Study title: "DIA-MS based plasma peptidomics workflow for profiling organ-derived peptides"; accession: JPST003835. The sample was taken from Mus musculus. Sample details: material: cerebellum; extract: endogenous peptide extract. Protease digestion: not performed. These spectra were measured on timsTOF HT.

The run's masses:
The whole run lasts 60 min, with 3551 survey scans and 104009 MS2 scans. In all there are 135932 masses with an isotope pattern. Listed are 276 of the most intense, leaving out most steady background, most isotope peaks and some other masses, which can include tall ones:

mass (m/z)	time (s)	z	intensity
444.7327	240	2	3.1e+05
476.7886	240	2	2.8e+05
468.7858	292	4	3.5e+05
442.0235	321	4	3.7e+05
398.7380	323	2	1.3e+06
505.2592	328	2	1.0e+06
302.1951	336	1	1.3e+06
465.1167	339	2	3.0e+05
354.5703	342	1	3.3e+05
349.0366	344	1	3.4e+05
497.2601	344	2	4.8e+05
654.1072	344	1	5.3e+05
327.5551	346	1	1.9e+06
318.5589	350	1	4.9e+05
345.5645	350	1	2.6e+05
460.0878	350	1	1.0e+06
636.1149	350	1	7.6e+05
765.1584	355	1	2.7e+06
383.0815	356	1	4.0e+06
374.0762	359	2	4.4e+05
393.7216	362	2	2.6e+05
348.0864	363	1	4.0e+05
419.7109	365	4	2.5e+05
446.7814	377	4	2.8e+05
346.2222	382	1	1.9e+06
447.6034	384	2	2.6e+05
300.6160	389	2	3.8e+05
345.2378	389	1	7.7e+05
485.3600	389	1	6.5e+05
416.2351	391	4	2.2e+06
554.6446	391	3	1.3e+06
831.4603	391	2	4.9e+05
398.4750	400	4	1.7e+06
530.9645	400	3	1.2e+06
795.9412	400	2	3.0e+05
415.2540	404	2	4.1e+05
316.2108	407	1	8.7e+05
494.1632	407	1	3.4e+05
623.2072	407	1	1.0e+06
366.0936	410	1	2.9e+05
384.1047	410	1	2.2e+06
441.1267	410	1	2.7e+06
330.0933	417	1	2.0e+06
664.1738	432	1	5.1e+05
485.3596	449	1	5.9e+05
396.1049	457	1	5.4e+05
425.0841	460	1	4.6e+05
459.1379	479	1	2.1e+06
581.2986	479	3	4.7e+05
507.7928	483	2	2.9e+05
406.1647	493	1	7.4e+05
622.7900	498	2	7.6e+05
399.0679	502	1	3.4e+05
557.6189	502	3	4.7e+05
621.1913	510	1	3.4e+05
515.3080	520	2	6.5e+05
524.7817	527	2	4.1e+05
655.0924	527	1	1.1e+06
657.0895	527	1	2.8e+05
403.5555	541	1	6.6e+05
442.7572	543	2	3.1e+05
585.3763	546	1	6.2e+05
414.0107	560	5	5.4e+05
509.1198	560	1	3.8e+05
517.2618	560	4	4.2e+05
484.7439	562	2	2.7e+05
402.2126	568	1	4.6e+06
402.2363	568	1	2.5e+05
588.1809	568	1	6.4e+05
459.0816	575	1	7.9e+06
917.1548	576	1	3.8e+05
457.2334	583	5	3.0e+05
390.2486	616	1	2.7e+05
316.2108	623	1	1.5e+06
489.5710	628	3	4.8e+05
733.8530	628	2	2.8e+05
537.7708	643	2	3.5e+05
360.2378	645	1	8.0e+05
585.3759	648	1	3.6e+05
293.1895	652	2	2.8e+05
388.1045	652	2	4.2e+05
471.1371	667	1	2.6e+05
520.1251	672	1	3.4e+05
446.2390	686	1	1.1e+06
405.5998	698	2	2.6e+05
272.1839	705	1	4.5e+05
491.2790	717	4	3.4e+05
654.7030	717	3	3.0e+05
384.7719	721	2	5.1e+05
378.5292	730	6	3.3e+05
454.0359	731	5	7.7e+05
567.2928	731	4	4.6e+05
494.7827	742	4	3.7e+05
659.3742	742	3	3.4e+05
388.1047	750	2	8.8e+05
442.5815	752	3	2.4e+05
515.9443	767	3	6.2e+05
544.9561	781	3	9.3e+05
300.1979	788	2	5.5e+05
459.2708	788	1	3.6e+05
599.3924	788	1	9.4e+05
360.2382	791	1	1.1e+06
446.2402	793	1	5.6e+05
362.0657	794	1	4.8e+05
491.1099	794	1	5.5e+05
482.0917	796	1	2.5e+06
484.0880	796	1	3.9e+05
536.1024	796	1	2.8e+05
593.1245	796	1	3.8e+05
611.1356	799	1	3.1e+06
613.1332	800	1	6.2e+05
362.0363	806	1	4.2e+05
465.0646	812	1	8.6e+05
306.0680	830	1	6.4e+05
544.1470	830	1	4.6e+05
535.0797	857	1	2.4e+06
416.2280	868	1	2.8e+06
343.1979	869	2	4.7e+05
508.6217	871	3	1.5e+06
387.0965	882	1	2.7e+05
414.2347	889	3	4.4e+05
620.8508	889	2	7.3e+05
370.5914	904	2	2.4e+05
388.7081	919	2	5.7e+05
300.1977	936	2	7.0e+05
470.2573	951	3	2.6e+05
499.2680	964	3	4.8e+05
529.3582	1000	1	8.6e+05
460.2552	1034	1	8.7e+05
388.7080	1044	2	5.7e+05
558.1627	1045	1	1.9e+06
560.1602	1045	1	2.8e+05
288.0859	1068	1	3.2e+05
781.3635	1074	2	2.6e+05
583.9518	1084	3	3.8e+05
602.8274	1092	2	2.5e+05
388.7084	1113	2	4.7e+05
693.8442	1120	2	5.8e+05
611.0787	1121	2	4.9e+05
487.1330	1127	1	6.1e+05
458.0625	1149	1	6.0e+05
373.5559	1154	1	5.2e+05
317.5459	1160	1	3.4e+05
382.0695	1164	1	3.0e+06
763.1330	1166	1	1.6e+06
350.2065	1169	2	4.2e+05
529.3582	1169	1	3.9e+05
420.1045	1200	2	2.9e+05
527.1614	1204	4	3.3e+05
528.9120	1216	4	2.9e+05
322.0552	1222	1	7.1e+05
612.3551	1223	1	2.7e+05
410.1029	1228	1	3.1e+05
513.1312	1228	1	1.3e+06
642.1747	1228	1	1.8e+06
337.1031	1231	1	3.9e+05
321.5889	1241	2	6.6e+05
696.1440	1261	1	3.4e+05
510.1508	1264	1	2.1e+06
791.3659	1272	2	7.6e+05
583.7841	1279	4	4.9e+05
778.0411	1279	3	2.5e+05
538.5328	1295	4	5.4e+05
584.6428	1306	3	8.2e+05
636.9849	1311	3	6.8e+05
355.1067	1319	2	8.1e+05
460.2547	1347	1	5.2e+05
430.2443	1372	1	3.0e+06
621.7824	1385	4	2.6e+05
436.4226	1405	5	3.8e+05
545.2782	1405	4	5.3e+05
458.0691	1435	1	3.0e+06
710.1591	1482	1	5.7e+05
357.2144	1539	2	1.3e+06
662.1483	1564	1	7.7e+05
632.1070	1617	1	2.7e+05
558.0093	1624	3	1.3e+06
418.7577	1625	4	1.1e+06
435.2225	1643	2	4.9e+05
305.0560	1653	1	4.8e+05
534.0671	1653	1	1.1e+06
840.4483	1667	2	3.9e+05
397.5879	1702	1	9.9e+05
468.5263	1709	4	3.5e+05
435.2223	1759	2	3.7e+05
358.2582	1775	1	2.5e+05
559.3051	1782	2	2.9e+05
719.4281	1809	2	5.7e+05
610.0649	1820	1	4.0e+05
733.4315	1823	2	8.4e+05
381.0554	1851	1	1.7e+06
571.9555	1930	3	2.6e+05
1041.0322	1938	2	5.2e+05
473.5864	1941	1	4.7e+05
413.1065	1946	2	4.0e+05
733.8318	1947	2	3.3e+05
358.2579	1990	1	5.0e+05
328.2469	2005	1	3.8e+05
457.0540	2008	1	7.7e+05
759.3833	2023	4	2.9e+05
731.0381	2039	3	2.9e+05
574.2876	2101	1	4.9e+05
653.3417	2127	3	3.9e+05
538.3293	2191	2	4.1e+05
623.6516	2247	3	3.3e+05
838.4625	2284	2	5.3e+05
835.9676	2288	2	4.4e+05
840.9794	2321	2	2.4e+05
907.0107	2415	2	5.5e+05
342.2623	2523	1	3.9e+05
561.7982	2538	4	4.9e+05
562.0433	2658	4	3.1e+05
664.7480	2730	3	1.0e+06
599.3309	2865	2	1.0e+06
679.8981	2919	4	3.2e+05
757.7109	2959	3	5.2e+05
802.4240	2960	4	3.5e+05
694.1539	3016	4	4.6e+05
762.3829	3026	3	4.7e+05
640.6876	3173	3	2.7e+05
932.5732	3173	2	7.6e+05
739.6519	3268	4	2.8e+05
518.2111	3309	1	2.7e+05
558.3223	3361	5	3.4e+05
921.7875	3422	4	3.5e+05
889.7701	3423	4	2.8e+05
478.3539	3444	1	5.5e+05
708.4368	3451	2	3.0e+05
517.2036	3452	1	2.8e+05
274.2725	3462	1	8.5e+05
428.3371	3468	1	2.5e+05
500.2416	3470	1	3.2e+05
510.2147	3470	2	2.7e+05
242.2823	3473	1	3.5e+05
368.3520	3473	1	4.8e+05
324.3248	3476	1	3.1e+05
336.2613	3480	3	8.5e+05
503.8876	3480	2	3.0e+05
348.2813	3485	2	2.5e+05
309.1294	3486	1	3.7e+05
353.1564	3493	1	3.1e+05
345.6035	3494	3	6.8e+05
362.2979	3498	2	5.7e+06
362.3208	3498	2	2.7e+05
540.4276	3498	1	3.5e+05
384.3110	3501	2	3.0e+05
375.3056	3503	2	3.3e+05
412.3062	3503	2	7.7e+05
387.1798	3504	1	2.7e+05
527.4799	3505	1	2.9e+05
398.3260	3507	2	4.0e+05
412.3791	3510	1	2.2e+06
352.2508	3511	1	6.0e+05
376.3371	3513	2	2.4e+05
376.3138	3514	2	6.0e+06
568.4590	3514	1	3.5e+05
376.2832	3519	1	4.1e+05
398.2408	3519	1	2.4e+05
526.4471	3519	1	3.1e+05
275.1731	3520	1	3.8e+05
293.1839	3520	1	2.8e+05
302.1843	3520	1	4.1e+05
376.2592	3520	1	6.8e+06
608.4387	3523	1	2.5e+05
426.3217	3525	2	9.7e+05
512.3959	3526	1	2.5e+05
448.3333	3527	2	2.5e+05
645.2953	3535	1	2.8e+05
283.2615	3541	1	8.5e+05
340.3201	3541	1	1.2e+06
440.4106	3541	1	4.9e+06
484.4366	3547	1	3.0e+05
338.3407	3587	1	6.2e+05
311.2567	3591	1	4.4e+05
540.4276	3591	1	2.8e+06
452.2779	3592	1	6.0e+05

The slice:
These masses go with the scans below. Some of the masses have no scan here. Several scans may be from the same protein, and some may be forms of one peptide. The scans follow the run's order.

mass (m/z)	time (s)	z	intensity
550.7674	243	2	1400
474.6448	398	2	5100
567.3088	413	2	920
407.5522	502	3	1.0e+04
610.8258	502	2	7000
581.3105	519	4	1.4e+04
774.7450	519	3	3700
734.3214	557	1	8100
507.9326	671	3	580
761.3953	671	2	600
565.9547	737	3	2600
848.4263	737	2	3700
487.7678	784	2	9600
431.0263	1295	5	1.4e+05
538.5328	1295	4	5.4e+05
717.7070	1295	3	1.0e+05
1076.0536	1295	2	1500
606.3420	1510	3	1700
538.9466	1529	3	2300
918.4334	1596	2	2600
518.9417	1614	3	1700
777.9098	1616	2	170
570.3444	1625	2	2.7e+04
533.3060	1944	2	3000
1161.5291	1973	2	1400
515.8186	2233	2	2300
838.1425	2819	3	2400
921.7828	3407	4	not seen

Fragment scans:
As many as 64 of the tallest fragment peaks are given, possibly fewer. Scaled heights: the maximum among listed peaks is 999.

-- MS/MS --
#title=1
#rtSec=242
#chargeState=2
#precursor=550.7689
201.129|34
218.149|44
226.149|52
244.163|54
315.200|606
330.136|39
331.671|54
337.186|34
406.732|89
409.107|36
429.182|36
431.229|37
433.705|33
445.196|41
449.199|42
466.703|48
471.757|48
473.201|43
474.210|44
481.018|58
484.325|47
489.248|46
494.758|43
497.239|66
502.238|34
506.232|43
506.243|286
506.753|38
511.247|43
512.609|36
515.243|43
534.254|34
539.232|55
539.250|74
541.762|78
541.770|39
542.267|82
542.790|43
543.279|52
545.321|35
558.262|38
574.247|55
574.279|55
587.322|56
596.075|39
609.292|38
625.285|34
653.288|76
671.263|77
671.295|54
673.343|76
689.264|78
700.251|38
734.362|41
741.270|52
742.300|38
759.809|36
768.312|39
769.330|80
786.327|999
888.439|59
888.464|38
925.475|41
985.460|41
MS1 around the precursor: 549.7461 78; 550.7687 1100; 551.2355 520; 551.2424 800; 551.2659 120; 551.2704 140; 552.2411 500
Candidates: {"PDTNKDDPKA": "confident, 99%"}
Source protein: DnaJ homolog subfamily A member 3, mitochondrial (Dnaja3, Q99M87)
Interpreted peaks: y2 at 218.149; y3 at 315.200; y6 at 673.343; y8 at 888.439; y9²⁺ at 502.238; b6 at 671.295; b7 at 786.327; b9²⁺ at 506.243; y9-H2O at 985.460; b5-NH3 at 539.250; b6-H2O at 653.288; b7-H2O at 768.312; b9-H2O²⁺ at 497.239; precursor-H2O²⁺ at 541.762; precursor-H2O²⁺ 13C at 542.267

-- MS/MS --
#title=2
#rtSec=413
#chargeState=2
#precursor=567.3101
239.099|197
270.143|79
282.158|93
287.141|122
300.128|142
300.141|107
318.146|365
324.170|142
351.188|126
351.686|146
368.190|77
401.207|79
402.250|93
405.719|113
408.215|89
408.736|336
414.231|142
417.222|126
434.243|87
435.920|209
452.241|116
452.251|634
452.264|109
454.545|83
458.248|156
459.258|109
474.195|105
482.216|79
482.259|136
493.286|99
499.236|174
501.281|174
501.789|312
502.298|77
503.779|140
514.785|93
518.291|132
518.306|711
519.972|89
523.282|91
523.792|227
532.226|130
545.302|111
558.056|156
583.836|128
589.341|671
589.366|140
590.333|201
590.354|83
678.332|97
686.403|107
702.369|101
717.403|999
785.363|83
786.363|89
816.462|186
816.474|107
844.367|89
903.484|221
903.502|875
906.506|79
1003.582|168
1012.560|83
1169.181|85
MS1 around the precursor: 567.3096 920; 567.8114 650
Candidates: {"MVSVQAGAKRS": "confident, 99%"}
Source protein: ATP-dependent translocase ABCB1 (Abcb1a, P21447)
Interpreted peaks: y5 at 518.306; y6 at 589.341; y7 at 717.403; y8 at 816.474; y8²⁺ at 408.736; y9 at 903.502; y9²⁺ at 452.251; y10²⁺ at 501.789; b3 at 318.146; b4 at 417.222; b10²⁺ at 514.785; y5-NH3 at 501.281; b3-H2O at 300.141

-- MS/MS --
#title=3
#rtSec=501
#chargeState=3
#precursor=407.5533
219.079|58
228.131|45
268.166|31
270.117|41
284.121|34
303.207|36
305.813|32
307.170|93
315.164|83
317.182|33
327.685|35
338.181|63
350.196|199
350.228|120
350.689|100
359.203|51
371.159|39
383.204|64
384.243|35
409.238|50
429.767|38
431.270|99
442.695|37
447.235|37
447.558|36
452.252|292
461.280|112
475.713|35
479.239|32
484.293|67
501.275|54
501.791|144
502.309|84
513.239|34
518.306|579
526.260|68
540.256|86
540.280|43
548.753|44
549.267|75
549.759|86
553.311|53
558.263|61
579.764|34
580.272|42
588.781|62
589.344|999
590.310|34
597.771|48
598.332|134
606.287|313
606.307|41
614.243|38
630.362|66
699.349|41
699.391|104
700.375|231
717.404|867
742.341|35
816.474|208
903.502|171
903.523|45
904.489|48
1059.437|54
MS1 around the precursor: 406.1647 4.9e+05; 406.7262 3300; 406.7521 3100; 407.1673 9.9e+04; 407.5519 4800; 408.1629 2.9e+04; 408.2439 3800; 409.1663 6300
Against scan 2, this peptide measures about 87.03 Da heavier. Recurring here: that scan's y5, y6, y7, y8, y9, y9²⁺ and y10²⁺.
Candidates: {"SMVSVQAGAKRS": "confident, 99%"}
Source protein: ATP-dependent translocase ABCB1 (Abcb1a, P21447)
Interpreted peaks: y4 at 461.280; y5 at 518.306; y6 at 589.344; y7 at 717.404; y7²⁺ at 359.203; y8 at 816.474; y9 at 903.502; y9²⁺ at 452.252; y10²⁺ at 501.791; b2 at 219.079; y5-NH3 at 501.275; y7-H2O at 699.391; y7-NH3 at 700.375; y7-H2O²⁺ at 350.196; y7-NH3²⁺ at 350.689; b8-H2O at 742.341

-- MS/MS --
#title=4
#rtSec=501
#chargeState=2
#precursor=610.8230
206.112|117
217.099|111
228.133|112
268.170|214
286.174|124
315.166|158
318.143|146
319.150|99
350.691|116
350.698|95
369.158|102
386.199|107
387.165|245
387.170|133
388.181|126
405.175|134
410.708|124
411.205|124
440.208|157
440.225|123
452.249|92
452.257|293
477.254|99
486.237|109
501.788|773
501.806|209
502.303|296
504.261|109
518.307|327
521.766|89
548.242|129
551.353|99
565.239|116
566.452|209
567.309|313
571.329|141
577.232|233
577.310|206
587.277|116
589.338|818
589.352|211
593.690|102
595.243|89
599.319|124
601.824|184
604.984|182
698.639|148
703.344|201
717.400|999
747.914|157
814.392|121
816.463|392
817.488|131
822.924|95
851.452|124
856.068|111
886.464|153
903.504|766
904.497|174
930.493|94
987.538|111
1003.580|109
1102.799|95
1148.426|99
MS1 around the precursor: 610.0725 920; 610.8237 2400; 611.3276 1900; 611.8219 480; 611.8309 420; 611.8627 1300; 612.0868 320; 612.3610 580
Same neutral mass as scan 3, at another charge and at about the same time. Recurring here: scan 3's y5, y6, y7, y8, y9, y9²⁺ and y10²⁺.
Candidates: {"SMVSVQAGAKRS": "confident, 99%"}
Source protein: ATP-dependent translocase ABCB1 (Abcb1a, P21447)
Interpreted peaks: y5 at 518.307; y6 at 589.338; y7 at 717.400; y8 at 816.463; y9 at 903.504; y9²⁺ at 452.257; y10²⁺ at 501.788; y11²⁺ at 567.309; b3 at 318.143; b4 at 405.175; b7 at 703.344; y6-H2O at 571.329; y6-H2O²⁺ at 286.174; y7-NH3²⁺ at 350.691; y9-NH3 at 886.464; b4-H2O at 387.170; b5-H2O at 486.237; b9-NH3 at 814.392; precursor-H2O²⁺ at 601.824; int(VQ) at 228.133; int(SVQ) at 315.166

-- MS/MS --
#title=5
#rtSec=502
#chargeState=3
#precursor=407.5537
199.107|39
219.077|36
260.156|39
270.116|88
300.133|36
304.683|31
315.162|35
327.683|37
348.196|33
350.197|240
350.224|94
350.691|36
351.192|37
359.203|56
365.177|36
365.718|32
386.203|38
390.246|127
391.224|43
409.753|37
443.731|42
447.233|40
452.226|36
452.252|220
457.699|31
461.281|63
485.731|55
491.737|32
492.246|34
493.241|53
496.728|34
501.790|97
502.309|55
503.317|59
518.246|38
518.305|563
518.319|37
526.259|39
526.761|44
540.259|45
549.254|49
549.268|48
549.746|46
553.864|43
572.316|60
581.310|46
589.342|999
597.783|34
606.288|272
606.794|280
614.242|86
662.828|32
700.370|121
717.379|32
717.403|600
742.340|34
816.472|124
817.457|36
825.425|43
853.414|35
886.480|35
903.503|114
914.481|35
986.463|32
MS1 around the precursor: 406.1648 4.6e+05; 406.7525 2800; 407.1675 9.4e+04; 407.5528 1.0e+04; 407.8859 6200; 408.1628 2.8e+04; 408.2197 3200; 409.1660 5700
The same precursor as scan 3 and at about the same time. The peaks in common include that scan's y5, y6, y7, y7²⁺, y8, y9, y9²⁺ and y10²⁺.
Candidates: {"SMVSVQAGAKRS": "confident, 99%"}
Source protein: ATP-dependent translocase ABCB1 (Abcb1a, P21447)
Interpreted peaks: y3 at 390.246; y4 at 461.281; y5 at 518.305; y6 at 589.342; y7 at 717.403; y7²⁺ at 359.203; y8 at 816.472; y9 at 903.503; y9²⁺ at 452.252; y10²⁺ at 501.790; b2 at 219.077; y6-NH3 at 572.316; y7-NH3 at 700.370; y7-H2O²⁺ at 350.197; y7-NH3²⁺ at 350.691; y9-NH3 at 886.480; b3-H2O at 300.133; int(SVQA) at 386.203

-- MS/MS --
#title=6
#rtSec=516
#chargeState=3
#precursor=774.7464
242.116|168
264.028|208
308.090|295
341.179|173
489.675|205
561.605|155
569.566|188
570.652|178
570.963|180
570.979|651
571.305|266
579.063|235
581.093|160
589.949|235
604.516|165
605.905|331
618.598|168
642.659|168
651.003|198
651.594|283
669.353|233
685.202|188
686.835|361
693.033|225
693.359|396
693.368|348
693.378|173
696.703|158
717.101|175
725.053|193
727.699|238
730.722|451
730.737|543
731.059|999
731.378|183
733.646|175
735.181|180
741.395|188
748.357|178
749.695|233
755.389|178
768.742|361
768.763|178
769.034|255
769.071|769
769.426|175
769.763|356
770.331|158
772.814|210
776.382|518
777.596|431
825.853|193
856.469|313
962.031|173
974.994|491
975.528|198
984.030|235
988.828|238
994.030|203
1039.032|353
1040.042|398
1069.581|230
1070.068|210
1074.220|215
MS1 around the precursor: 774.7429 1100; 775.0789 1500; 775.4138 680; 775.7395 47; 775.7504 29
Candidates: {"SPGVLTAARERKHEEGTEKLN": "probable, 90%"}
Source protein: Protein EVI2A (Evi2a, P20934)
Interpreted peaks: y19²⁺ at 1069.581; b3 at 242.116; b4 at 341.179; b18²⁺ at 974.994; b19²⁺ at 1039.032; b13-H2O²⁺ at 693.378; precursor-H2O³⁺ at 768.742; precursor-NH3³⁺ at 769.071

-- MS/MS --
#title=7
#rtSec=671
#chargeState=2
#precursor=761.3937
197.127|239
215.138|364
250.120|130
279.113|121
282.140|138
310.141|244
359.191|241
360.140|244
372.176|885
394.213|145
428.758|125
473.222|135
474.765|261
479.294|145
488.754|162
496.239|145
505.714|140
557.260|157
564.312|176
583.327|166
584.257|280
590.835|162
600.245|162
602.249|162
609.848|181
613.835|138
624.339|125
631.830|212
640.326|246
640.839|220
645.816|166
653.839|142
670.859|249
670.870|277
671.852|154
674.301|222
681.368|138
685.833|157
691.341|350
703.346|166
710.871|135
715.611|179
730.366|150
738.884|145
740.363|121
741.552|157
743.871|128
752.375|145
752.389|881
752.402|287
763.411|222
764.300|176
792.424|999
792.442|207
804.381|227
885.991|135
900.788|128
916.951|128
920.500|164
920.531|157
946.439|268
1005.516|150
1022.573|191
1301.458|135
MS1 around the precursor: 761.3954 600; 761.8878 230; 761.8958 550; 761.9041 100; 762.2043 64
Candidates: {"EIEETKPAKTVNY": "confident, 99%"}
Source protein: NADH dehydrogenase [ubiquinone] 1 alpha subcomplex subunit 9, mitochondrial (Ndufa9, Q9DC69)
Interpreted peaks: y4 at 496.239; y5 at 624.339; y7 at 792.424; y8 at 920.531; y11²⁺ at 640.326; b3 at 372.176; b6 at 730.366; b10²⁺ at 564.312; b11²⁺ at 613.835; b12²⁺ at 670.859; b5-H2O at 584.257; a2 at 215.138; precursor-H2O²⁺ at 752.389; int(ETK) at 359.191; int(EET) at 360.140; int(IEET) at 473.222

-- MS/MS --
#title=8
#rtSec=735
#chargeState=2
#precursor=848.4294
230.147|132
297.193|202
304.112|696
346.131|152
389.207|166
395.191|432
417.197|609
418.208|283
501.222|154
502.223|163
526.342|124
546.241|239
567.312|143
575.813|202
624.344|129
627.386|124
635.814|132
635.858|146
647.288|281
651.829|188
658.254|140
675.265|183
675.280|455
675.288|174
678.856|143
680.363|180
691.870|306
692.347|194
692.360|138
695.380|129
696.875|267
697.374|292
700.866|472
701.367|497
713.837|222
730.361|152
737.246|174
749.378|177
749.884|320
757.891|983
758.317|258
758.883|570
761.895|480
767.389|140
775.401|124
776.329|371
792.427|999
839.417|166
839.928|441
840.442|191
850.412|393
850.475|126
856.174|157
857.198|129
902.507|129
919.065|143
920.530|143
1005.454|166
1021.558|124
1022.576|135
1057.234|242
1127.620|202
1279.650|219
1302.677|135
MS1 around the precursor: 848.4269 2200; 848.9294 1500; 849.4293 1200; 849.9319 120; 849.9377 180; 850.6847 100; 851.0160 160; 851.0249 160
Compared with scan 7, this peptide measures about 174.07 Da heavier. Recurring here: that scan's y5, y7 and y8. Shifted by that mass, divided by the ion's charge: that scan's b3 to 546.241 (b5 here), b11²⁺ to 700.866 (b13²⁺ here), b12²⁺ to 757.891 (b14²⁺ here).
Candidates: {"SSEIEETKPAKTVNY": "confident, 99%"}
Source protein: NADH dehydrogenase [ubiquinone] 1 alpha subcomplex subunit 9, mitochondrial (Ndufa9, Q9DC69)
Interpreted peaks: y3 at 395.191; y5 at 624.344; y6 at 695.380; y7 at 792.427; y8 at 920.530; y9 at 1021.558; y10²⁺ at 575.813; y11 at 1279.650; y12²⁺ at 696.875; b3 at 304.112; b4 at 417.197; b5 at 546.241; b6 at 675.280; b7 at 776.329; b13²⁺ at 700.866; b14²⁺ at 757.891; y7-NH3 at 775.401; y8-H2O at 902.507; b7-H2O at 758.317; b13-H2O²⁺ at 691.870; b13-NH3²⁺ at 692.360; b14-NH3²⁺ at 749.378; a6 at 647.288; precursor-H2O²⁺ at 839.417; precursor-NH3²⁺ at 839.928; int(TK) at 230.147; int(KPA) at 297.193; int(EIEE) at 501.222; y12²⁺ 13C at 697.374; b13²⁺ 13C at 701.367; b14-NH3²⁺ 13C at 749.884

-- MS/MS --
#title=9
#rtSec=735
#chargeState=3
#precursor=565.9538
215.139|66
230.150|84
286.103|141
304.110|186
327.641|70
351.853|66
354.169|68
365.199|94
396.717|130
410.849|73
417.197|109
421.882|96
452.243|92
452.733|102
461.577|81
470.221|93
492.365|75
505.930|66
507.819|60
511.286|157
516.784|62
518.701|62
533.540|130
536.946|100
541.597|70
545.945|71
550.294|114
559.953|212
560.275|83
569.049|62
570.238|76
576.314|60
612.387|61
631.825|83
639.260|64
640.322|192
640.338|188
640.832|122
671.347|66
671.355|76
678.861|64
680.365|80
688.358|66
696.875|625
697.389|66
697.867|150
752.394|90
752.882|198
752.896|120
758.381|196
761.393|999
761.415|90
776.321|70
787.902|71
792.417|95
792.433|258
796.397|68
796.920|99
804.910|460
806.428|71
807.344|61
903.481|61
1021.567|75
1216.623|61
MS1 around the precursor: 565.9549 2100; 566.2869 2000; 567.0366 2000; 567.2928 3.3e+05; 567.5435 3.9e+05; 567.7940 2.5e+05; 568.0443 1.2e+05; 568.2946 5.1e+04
The same neutral mass as scan 8, in a different charge state and at about the same time. Recurring here: scan 8's b3, b4, b7, y7, y9 and y12²⁺.
Candidates: {"SSEIEETKPAKTVNY": "confident, 99%"}
Source protein: NADH dehydrogenase [ubiquinone] 1 alpha subcomplex subunit 9, mitochondrial (Ndufa9, Q9DC69)
Interpreted peaks: y7 at 792.417; y7²⁺ at 396.717; y9 at 1021.567; y9²⁺ at 511.286; y11²⁺ at 640.322; y12²⁺ at 696.875; y13²⁺ at 761.393; y14²⁺ at 804.910; b3 at 304.110; b4 at 417.197; b7 at 776.321; y8-NH3 at 903.481; y8-NH3²⁺ at 452.243; y11-NH3²⁺ at 631.825; y12-NH3²⁺ at 688.358; y13-H2O²⁺ at 752.394; y13-NH3²⁺ at 752.882; y14-NH3²⁺ at 796.397; b3-H2O at 286.103; precursor-H2O³⁺ at 559.953; precursor-NH3³⁺ at 560.275; int(TK) at 230.150; y13-H2O²⁺ 13C at 752.896

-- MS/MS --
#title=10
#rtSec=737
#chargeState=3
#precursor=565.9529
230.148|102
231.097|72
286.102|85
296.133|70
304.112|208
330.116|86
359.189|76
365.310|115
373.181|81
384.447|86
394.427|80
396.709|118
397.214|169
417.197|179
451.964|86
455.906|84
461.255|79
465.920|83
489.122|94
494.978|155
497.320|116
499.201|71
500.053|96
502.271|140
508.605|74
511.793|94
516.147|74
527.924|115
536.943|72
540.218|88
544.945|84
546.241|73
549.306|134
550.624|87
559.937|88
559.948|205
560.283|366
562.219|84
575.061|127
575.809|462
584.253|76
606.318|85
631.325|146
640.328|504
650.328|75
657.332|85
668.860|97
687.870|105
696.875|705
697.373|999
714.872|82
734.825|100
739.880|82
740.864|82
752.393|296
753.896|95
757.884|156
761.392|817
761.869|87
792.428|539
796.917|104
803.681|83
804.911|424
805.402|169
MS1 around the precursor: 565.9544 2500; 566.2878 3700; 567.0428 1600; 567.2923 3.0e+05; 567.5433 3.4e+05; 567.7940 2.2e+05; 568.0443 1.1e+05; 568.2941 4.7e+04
The same precursor as scan 9 and at about the same time. Recurring here: scan 9's b3, b4, y7, y7²⁺, y11²⁺, y12²⁺, y13²⁺ and y14²⁺.
Candidates: {"SSEIEETKPAKTVNY": "confident, 99%"}
Source protein: NADH dehydrogenase [ubiquinone] 1 alpha subcomplex subunit 9, mitochondrial (Ndufa9, Q9DC69)
Interpreted peaks: y7 at 792.428; y7²⁺ at 396.709; y10²⁺ at 575.809; y11²⁺ at 640.328; y12²⁺ at 696.875; y13²⁺ at 761.392; y14²⁺ at 804.911; y14³⁺ at 536.943; b3 at 304.112; b4 at 417.197; b5 at 546.241; b14²⁺ at 757.884; y5-H2O at 606.318; y11-H2O²⁺ at 631.325; y12-H2O²⁺ at 687.870; y13-H2O²⁺ at 752.393; b3-H2O at 286.102; precursor-H2O³⁺ at 559.948; precursor-NH3³⁺ at 560.283; int(TK) at 230.148; int(ET) at 231.097; y12²⁺ 13C at 697.373

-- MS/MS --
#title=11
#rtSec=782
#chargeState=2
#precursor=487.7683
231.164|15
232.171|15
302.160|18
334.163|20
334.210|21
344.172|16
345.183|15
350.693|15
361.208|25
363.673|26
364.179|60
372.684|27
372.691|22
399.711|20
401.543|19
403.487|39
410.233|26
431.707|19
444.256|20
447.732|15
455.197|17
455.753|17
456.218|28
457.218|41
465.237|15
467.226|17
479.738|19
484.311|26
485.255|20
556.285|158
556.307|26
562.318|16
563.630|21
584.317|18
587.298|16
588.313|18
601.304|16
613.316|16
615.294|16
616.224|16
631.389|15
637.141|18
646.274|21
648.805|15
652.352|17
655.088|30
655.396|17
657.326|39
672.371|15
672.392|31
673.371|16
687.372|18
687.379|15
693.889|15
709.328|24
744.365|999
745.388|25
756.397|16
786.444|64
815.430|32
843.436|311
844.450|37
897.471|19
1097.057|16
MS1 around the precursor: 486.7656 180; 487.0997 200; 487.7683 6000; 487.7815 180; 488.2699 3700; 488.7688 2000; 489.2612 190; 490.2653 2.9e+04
Candidates: {"STVRNADVI": "confident, 99%"}
Source protein: ATP-dependent translocase ABCB1 (Abcb1a, P21447) (or a close relative)
Interpreted peaks: y6 at 687.379; y7 at 786.444; b4 at 444.256; b7 at 744.365; b7²⁺ at 372.684; b8 at 843.436; b7-NH3²⁺ at 364.179; int(RNAD) at 457.218

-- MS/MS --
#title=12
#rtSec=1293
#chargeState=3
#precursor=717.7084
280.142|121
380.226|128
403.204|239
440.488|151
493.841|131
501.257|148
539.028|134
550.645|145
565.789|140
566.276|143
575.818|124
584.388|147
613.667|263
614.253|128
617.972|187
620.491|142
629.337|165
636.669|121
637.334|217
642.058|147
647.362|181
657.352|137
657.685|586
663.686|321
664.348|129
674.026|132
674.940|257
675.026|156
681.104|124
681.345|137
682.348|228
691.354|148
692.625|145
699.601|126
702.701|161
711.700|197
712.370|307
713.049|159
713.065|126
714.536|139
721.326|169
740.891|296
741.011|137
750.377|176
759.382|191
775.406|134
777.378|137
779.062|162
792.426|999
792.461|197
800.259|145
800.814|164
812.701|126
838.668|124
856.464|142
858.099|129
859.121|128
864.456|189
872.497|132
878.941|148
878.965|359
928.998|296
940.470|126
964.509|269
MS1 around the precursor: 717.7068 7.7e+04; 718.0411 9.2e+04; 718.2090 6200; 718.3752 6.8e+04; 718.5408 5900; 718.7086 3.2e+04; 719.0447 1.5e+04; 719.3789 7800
Compared with scan 8, this peptide measures about 455.26 Da heavier. Recurring here: scan 8's y7 and y10²⁺. Moved by the same mass: that scan's b3 to 759.382 (b6 here).
Candidates: {"RWLSSEIEETKPAKTVNY": "probable, 90%"}
Source protein: NADH dehydrogenase [ubiquinone] 1 alpha subcomplex subunit 9, mitochondrial (Ndufa9, Q9DC69)
Interpreted peaks: y7 at 792.426; y10²⁺ at 575.818; b6 at 759.382; b8²⁺ at 501.257; b9²⁺ at 565.789; b15²⁺ at 878.965; y7-NH3 at 775.406; precursor-H2O³⁺ at 711.700

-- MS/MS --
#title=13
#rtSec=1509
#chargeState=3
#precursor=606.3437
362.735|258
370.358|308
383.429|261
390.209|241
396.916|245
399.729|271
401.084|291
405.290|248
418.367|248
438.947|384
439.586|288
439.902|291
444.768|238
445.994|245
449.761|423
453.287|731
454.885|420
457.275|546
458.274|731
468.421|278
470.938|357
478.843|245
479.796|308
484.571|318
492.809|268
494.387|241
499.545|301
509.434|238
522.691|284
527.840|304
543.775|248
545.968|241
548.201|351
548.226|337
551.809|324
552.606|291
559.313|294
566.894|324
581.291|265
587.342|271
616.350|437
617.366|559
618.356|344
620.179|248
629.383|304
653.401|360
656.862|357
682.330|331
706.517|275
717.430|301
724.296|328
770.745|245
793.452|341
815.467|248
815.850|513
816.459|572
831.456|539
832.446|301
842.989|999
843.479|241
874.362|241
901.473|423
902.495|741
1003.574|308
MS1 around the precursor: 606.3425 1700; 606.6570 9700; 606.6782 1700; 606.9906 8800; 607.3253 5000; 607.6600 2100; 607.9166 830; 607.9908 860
Candidates: {"TVKQPVYVADVSKGIVN": "confident, 99%"}
Source protein: NADH dehydrogenase [ubiquinone] 1 alpha subcomplex subunit 9, mitochondrial (Ndufa9, Q9DC69)
Interpreted peaks: y6 at 617.366; y8 at 831.456; y9 at 902.495; b4 at 457.275; b6 at 653.401; b7 at 816.459; b8²⁺ at 458.274; b15²⁺ at 793.452; b16²⁺ at 842.989; b7-H2O²⁺ at 399.729; b8-NH3²⁺ at 449.761

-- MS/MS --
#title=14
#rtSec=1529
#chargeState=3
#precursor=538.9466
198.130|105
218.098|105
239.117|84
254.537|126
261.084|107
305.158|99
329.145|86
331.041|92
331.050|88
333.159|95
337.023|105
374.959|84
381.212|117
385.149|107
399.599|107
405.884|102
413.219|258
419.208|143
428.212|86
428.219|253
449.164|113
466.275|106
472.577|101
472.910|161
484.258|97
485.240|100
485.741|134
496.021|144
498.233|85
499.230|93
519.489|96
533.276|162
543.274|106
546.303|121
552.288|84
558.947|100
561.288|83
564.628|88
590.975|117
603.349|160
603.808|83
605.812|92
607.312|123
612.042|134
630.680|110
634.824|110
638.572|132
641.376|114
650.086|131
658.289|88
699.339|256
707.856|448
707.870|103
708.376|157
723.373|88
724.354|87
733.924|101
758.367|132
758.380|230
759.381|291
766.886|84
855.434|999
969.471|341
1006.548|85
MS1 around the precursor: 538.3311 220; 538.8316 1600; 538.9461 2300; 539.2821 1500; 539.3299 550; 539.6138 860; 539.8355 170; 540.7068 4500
Candidates: {"SLFGQLNPPDADRGK": "confident, 99%"}
Source protein: Protein AATF (Aatf, Q9JKX4)
Interpreted peaks: y5 at 546.303; y7 at 758.380; y8 at 855.434; y8²⁺ at 428.219; y9 at 969.471; y9²⁺ at 485.240; y11²⁺ at 605.812; y13²⁺ at 707.856; b5 at 533.276; y8-H2O²⁺ at 419.208; y13-NH3²⁺ at 699.339

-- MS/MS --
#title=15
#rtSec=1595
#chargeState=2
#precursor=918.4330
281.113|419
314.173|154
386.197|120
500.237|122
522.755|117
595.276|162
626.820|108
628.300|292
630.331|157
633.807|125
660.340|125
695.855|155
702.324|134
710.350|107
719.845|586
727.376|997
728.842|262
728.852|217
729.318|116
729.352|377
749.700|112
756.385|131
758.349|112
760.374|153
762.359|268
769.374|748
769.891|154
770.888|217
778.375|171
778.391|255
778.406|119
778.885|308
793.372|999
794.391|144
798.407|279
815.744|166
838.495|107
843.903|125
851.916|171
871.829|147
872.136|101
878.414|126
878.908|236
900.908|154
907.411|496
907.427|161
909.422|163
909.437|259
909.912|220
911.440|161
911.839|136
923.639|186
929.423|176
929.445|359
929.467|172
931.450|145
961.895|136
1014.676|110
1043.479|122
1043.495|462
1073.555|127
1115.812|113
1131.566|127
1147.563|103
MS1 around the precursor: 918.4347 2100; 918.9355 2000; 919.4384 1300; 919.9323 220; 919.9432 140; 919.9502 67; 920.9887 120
Candidates: {"DAAKNQVAMNPTNTVFD": "confident, 99%"}
Source protein: Heat shock cognate 71 kDa protein (Hspa8, P63017)
Interpreted peaks: y2 at 281.113; y5 at 595.276; y7 at 793.372; y8 at 907.411; b4 at 386.197; b5 at 500.237; b6 at 628.300; b7 at 727.376; b8 at 798.407; b9 at 929.445; b10 at 1043.495; b14²⁺ at 728.842; b15²⁺ at 778.375; b16²⁺ at 851.916; b7-NH3 at 710.350; b9-H2O at 911.440; b14-H2O²⁺ at 719.845; b15-H2O²⁺ at 769.374; precursor-H2O²⁺ at 909.422; precursor-NH3²⁺ at 909.912

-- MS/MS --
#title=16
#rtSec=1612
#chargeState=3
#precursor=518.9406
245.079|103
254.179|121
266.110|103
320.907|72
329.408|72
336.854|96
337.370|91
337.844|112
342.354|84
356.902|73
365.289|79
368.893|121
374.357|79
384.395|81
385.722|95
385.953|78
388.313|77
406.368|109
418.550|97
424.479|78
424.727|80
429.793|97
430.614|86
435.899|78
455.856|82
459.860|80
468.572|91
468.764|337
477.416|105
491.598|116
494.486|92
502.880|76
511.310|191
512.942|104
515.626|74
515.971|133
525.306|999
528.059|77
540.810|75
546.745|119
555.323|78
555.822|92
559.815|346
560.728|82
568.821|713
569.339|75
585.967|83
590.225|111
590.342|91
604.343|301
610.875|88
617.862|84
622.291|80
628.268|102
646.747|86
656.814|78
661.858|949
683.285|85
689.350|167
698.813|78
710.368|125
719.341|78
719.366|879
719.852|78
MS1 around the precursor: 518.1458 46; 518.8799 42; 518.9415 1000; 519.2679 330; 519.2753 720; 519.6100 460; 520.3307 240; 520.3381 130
Candidates: {"RPRMNIPALSADDV": "probable, 90%"}
Source protein: Protein KIBRA (Wwc1, Q5SXA9)
Interpreted peaks: b8²⁺ at 468.764; b9²⁺ at 525.306; b10²⁺ at 568.821; b11²⁺ at 604.343; b12²⁺ at 661.858; b13²⁺ at 719.366; b7-NH3²⁺ at 424.727; b10-H2O²⁺ at 559.815; b13-H2O²⁺ at 710.368; precursor-H2O³⁺ at 512.942

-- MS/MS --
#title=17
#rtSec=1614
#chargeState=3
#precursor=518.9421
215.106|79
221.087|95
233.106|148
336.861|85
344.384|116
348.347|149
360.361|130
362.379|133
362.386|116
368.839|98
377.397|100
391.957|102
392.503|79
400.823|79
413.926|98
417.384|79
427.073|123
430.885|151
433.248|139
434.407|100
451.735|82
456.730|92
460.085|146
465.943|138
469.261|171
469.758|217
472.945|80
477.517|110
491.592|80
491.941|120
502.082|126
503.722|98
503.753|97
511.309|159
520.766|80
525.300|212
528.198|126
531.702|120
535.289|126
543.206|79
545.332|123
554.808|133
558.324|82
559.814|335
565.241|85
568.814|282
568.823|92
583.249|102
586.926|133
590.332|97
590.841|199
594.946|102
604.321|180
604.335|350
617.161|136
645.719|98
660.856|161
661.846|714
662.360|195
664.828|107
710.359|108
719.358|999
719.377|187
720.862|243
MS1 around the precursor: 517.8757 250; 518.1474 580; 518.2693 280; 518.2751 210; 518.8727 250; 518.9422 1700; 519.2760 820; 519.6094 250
Same precursor as scan 16 and at about the same time. Recurring here: scan 16's b9²⁺, b10²⁺, b11²⁺, b12²⁺ and b13²⁺.
Candidates: {"RPRMNIPALSADDV": "probable, 90%"}
Source protein: Protein KIBRA (Wwc1, Q5SXA9)
Interpreted peaks: y2 at 233.106; b7²⁺ at 433.248; b9²⁺ at 525.300; b10²⁺ at 568.823; b11²⁺ at 604.335; b12²⁺ at 661.846; b13²⁺ at 719.358; y2-H2O at 215.106; b10-H2O²⁺ at 559.814; b13-H2O²⁺ at 710.359

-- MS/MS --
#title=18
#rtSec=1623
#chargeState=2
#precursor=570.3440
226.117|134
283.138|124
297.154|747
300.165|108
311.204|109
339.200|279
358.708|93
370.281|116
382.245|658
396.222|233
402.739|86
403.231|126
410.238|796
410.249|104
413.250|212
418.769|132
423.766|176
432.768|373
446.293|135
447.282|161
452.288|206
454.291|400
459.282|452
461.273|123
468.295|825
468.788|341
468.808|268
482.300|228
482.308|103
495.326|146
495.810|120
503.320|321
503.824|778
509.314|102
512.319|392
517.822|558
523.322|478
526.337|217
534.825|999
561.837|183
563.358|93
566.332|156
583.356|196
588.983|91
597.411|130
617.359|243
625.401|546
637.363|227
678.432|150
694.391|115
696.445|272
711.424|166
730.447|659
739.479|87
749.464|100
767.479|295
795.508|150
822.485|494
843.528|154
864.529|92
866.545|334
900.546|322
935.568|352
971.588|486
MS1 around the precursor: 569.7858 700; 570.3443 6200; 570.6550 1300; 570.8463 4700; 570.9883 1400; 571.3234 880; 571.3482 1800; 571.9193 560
Candidates: {"APAGILNGKLVS": "confident, 99%"}
Source protein: C-1-tetrahydrofolate synthase, cytoplasmic (Mthfd1, Q922D8)
Interpreted peaks: y4 at 446.293; y5 at 503.320; y6 at 617.359; y7 at 730.447; y8 at 843.528; y9 at 900.546; y10 at 971.588; y11²⁺ at 534.825; b4 at 297.154; b5 at 410.238; b6 at 523.322; b7 at 637.363; b8 at 694.391; b9 at 822.485; b10 at 935.568; b10²⁺ at 468.295; b11²⁺ at 517.822; b9-H2O²⁺ at 402.739; b9-NH3²⁺ at 403.231; b10-H2O²⁺ at 459.282; b11-NH3²⁺ at 509.314; a5 at 382.245; a6 at 495.326; precursor-NH3²⁺ at 561.837; int(PAG) at 226.117; int(NGK) at 300.165; int(PAGI) at 339.200; int(LNGK) at 413.250; int(PAGIL) at 452.288; int(PAGILN) at 566.332

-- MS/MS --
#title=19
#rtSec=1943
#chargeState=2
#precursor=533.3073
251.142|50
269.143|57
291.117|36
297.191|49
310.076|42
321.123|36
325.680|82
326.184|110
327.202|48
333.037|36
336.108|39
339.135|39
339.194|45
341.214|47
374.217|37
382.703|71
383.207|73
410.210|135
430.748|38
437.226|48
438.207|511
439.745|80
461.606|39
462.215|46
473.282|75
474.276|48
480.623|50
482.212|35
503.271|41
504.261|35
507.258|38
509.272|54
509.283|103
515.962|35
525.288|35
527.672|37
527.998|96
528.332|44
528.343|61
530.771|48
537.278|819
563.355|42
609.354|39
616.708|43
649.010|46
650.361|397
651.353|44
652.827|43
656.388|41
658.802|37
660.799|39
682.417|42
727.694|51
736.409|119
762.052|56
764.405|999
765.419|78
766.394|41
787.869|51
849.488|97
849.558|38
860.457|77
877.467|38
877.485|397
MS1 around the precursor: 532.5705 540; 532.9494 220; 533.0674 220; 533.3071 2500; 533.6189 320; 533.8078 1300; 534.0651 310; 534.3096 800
Candidates: {"HSNVVINLIG": "confident, 98%"}
Source protein: NADH dehydrogenase [ubiquinone] 1 alpha subcomplex subunit 9, mitochondrial (Ndufa9, Q9DC69)
Interpreted peaks: b3 at 339.135; b4 at 438.207; b5 at 537.278; b5²⁺ at 269.143; b6 at 650.361; b6²⁺ at 325.680; b7 at 764.405; b7²⁺ at 382.703; b8 at 877.485; b8-NH3 at 860.457; a4 at 410.210; a5 at 509.283; a7 at 736.409; a8 at 849.488; int(VIN) at 327.202; int(INL) at 341.214

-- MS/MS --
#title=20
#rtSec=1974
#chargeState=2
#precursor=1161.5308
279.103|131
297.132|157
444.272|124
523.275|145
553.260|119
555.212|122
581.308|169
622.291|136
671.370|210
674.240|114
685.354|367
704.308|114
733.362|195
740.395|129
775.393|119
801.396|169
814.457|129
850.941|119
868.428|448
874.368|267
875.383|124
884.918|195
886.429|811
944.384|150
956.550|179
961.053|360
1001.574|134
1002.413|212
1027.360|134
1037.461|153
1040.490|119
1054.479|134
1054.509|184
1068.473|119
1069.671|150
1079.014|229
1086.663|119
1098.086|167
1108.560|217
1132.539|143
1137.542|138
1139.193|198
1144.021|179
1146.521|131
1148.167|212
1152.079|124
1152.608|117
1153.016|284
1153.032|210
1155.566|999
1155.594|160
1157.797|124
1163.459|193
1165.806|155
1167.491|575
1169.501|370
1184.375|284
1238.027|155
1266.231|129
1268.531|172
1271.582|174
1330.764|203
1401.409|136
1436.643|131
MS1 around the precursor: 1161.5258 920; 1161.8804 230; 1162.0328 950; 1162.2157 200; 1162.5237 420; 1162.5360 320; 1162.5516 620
Candidates: {"VAAISQDSNPATPNVSTNMEEF": "possible, 60%"}
Source protein: Transcription factor Sp4 (Sp4, Q62445), if the peptide is right
Interpreted peaks: y4 at 555.212; y10 at 1167.491; y11 at 1268.531; y13 at 1436.643; b7 at 685.354; b9 at 886.429; b11 at 1054.509; b12 at 1155.566; b9-H2O at 868.428; b12-H2O at 1137.542; precursor-NH3²⁺ at 1153.016

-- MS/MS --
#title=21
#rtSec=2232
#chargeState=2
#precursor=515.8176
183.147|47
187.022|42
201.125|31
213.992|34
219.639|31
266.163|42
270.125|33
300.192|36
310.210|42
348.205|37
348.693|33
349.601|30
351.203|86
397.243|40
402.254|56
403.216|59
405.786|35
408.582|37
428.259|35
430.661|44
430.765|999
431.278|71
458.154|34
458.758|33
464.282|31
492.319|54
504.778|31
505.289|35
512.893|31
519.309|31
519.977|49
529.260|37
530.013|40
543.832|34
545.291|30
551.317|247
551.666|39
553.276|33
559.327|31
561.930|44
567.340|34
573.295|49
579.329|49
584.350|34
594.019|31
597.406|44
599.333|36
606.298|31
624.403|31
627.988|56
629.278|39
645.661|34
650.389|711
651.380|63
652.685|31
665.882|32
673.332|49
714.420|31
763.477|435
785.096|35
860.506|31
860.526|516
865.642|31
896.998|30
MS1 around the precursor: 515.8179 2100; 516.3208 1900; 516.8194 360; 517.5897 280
Candidates: {"AVPLVSLGFK": "confident, 99%"}
Source protein: NADH dehydrogenase [ubiquinone] 1 alpha subcomplex subunit 9, mitochondrial (Ndufa9, Q9DC69)
Interpreted peaks: y3 at 351.203; y4 at 464.282; y5 at 551.317; y6 at 650.389; y7 at 763.477; y8 at 860.526; y8²⁺ at 430.765; b6 at 567.340; int(SL) at 201.125; int(LVS) at 300.192; int(VPL) at 310.210; int(PLVS) at 397.243

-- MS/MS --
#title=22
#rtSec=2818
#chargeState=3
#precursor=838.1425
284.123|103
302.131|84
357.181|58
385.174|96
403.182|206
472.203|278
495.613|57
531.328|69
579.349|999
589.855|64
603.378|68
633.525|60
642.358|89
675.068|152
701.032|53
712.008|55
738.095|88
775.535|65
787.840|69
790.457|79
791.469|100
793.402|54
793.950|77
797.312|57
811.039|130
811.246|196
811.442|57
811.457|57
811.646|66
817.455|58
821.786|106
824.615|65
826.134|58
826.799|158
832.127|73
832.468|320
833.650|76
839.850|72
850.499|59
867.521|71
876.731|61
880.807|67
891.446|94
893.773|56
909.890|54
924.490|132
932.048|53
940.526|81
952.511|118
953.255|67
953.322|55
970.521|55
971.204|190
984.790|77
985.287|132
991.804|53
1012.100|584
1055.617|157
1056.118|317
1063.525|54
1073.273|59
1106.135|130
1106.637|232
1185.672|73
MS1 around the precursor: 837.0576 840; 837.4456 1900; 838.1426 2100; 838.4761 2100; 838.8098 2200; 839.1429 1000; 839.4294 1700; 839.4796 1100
Candidates: {"(ac)-TSATSPIILKWDPKSLEIRTLT": "probable, 90%"}
Source protein: Catenin alpha-2 (Ctnna2, Q61301)
Interpreted peaks: y5 at 603.378; y10²⁺ at 579.349; y13²⁺ at 793.950; y14²⁺ at 850.499; y17²⁺ at 1012.100; y18²⁺ at 1055.617; y19²⁺ at 1106.135; y21³⁺ at 790.457; b3 at 302.131; b4 at 403.182; b3-H2O at 284.123; b4-H2O at 385.174; b5-H2O at 472.203; precursor-H2O³⁺ at 832.127; precursor-NH3³⁺ at 832.468; y18²⁺ 13C at 1056.118; y19²⁺ 13C at 1106.637

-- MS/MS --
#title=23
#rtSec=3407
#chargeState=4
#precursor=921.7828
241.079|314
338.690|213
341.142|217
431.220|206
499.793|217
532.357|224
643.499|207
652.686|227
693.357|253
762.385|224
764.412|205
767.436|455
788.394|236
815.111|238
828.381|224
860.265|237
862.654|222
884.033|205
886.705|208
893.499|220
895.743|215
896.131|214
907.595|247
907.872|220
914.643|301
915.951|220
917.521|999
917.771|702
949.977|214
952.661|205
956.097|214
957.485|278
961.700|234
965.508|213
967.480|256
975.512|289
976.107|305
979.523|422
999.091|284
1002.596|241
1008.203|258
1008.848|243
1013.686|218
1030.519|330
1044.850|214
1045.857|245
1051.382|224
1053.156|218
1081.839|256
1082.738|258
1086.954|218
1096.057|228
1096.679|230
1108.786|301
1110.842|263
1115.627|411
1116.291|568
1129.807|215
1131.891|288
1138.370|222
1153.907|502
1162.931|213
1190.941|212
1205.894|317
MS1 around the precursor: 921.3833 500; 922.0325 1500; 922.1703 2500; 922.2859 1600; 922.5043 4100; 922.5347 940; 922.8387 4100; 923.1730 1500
Candidates: no confident match

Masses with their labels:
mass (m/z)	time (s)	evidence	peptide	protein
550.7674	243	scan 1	PDTNKDDPKA	Dnaja3
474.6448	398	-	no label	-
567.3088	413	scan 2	MVSVQAGAKRS	Abcb1a
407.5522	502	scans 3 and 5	SMVSVQAGAKRS	Abcb1a
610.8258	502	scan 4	SMVSVQAGAKRS	Abcb1a
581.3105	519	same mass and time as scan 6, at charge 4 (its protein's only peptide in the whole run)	SPGVLTAARERKHEEGTEKLN	Evi2a (rests on one peptide)
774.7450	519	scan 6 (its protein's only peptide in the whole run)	SPGVLTAARERKHEEGTEKLN	Evi2a (rests on one peptide)
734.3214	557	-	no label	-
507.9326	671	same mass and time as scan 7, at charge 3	EIEETKPAKTVNY	Ndufa9
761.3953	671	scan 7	EIEETKPAKTVNY	Ndufa9
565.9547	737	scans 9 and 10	SSEIEETKPAKTVNY	Ndufa9
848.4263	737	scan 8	SSEIEETKPAKTVNY	Ndufa9
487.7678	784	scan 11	STVRNADVI	Abcb1a (or a close relative)
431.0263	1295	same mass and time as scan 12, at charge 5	RWLSSEIEETKPAKTVNY	Ndufa9
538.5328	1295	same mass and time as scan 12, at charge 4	RWLSSEIEETKPAKTVNY	Ndufa9
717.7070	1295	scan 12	RWLSSEIEETKPAKTVNY	Ndufa9
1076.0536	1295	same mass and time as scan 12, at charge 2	RWLSSEIEETKPAKTVNY	Ndufa9
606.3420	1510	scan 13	TVKQPVYVADVSKGIVN	Ndufa9
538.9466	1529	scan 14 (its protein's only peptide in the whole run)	SLFGQLNPPDADRGK	Aatf (rests on one peptide)
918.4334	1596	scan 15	DAAKNQVAMNPTNTVFD	Hspa8
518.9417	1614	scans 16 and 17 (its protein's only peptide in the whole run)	RPRMNIPALSADDV	Wwc1 (rests on one peptide)
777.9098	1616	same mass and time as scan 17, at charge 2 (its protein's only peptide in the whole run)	RPRMNIPALSADDV	Wwc1 (rests on one peptide)
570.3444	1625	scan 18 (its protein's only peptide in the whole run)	APAGILNGKLVS	Mthfd1 (rests on one peptide)
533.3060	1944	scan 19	HSNVVINLIG	Ndufa9
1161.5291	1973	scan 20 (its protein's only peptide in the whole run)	VAAISQDSNPATPNVSTNMEEF (uncertain)	Sp4, if the peptide is right (rests on one peptide)
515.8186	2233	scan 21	AVPLVSLGFK	Ndufa9
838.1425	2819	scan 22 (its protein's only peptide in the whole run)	(ac)-TSATSPIILKWDPKSLEIRTLT	Ctnna2 (rests on one peptide)
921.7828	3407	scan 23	no label	-

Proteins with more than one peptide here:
- Scans 2, 3, 4, 5 and 11: 3 peptides of ATP-dependent translocase ABCB1 (Abcb1a, P21447). These scans cover residues 586-594 and 1265-1276 of its 1276 residues. 1 of the peptides could also come from a close relative.
- Scans 7, 8, 9, 10, 12, 13, 19 and 21: 6 peptides of NADH dehydrogenase [ubiquinone] 1 alpha subcomplex subunit 9, mitochondrial (Ndufa9, Q9DC69). These scans cover residues 122-131, 225-251 and 360-377 of its 377 residues.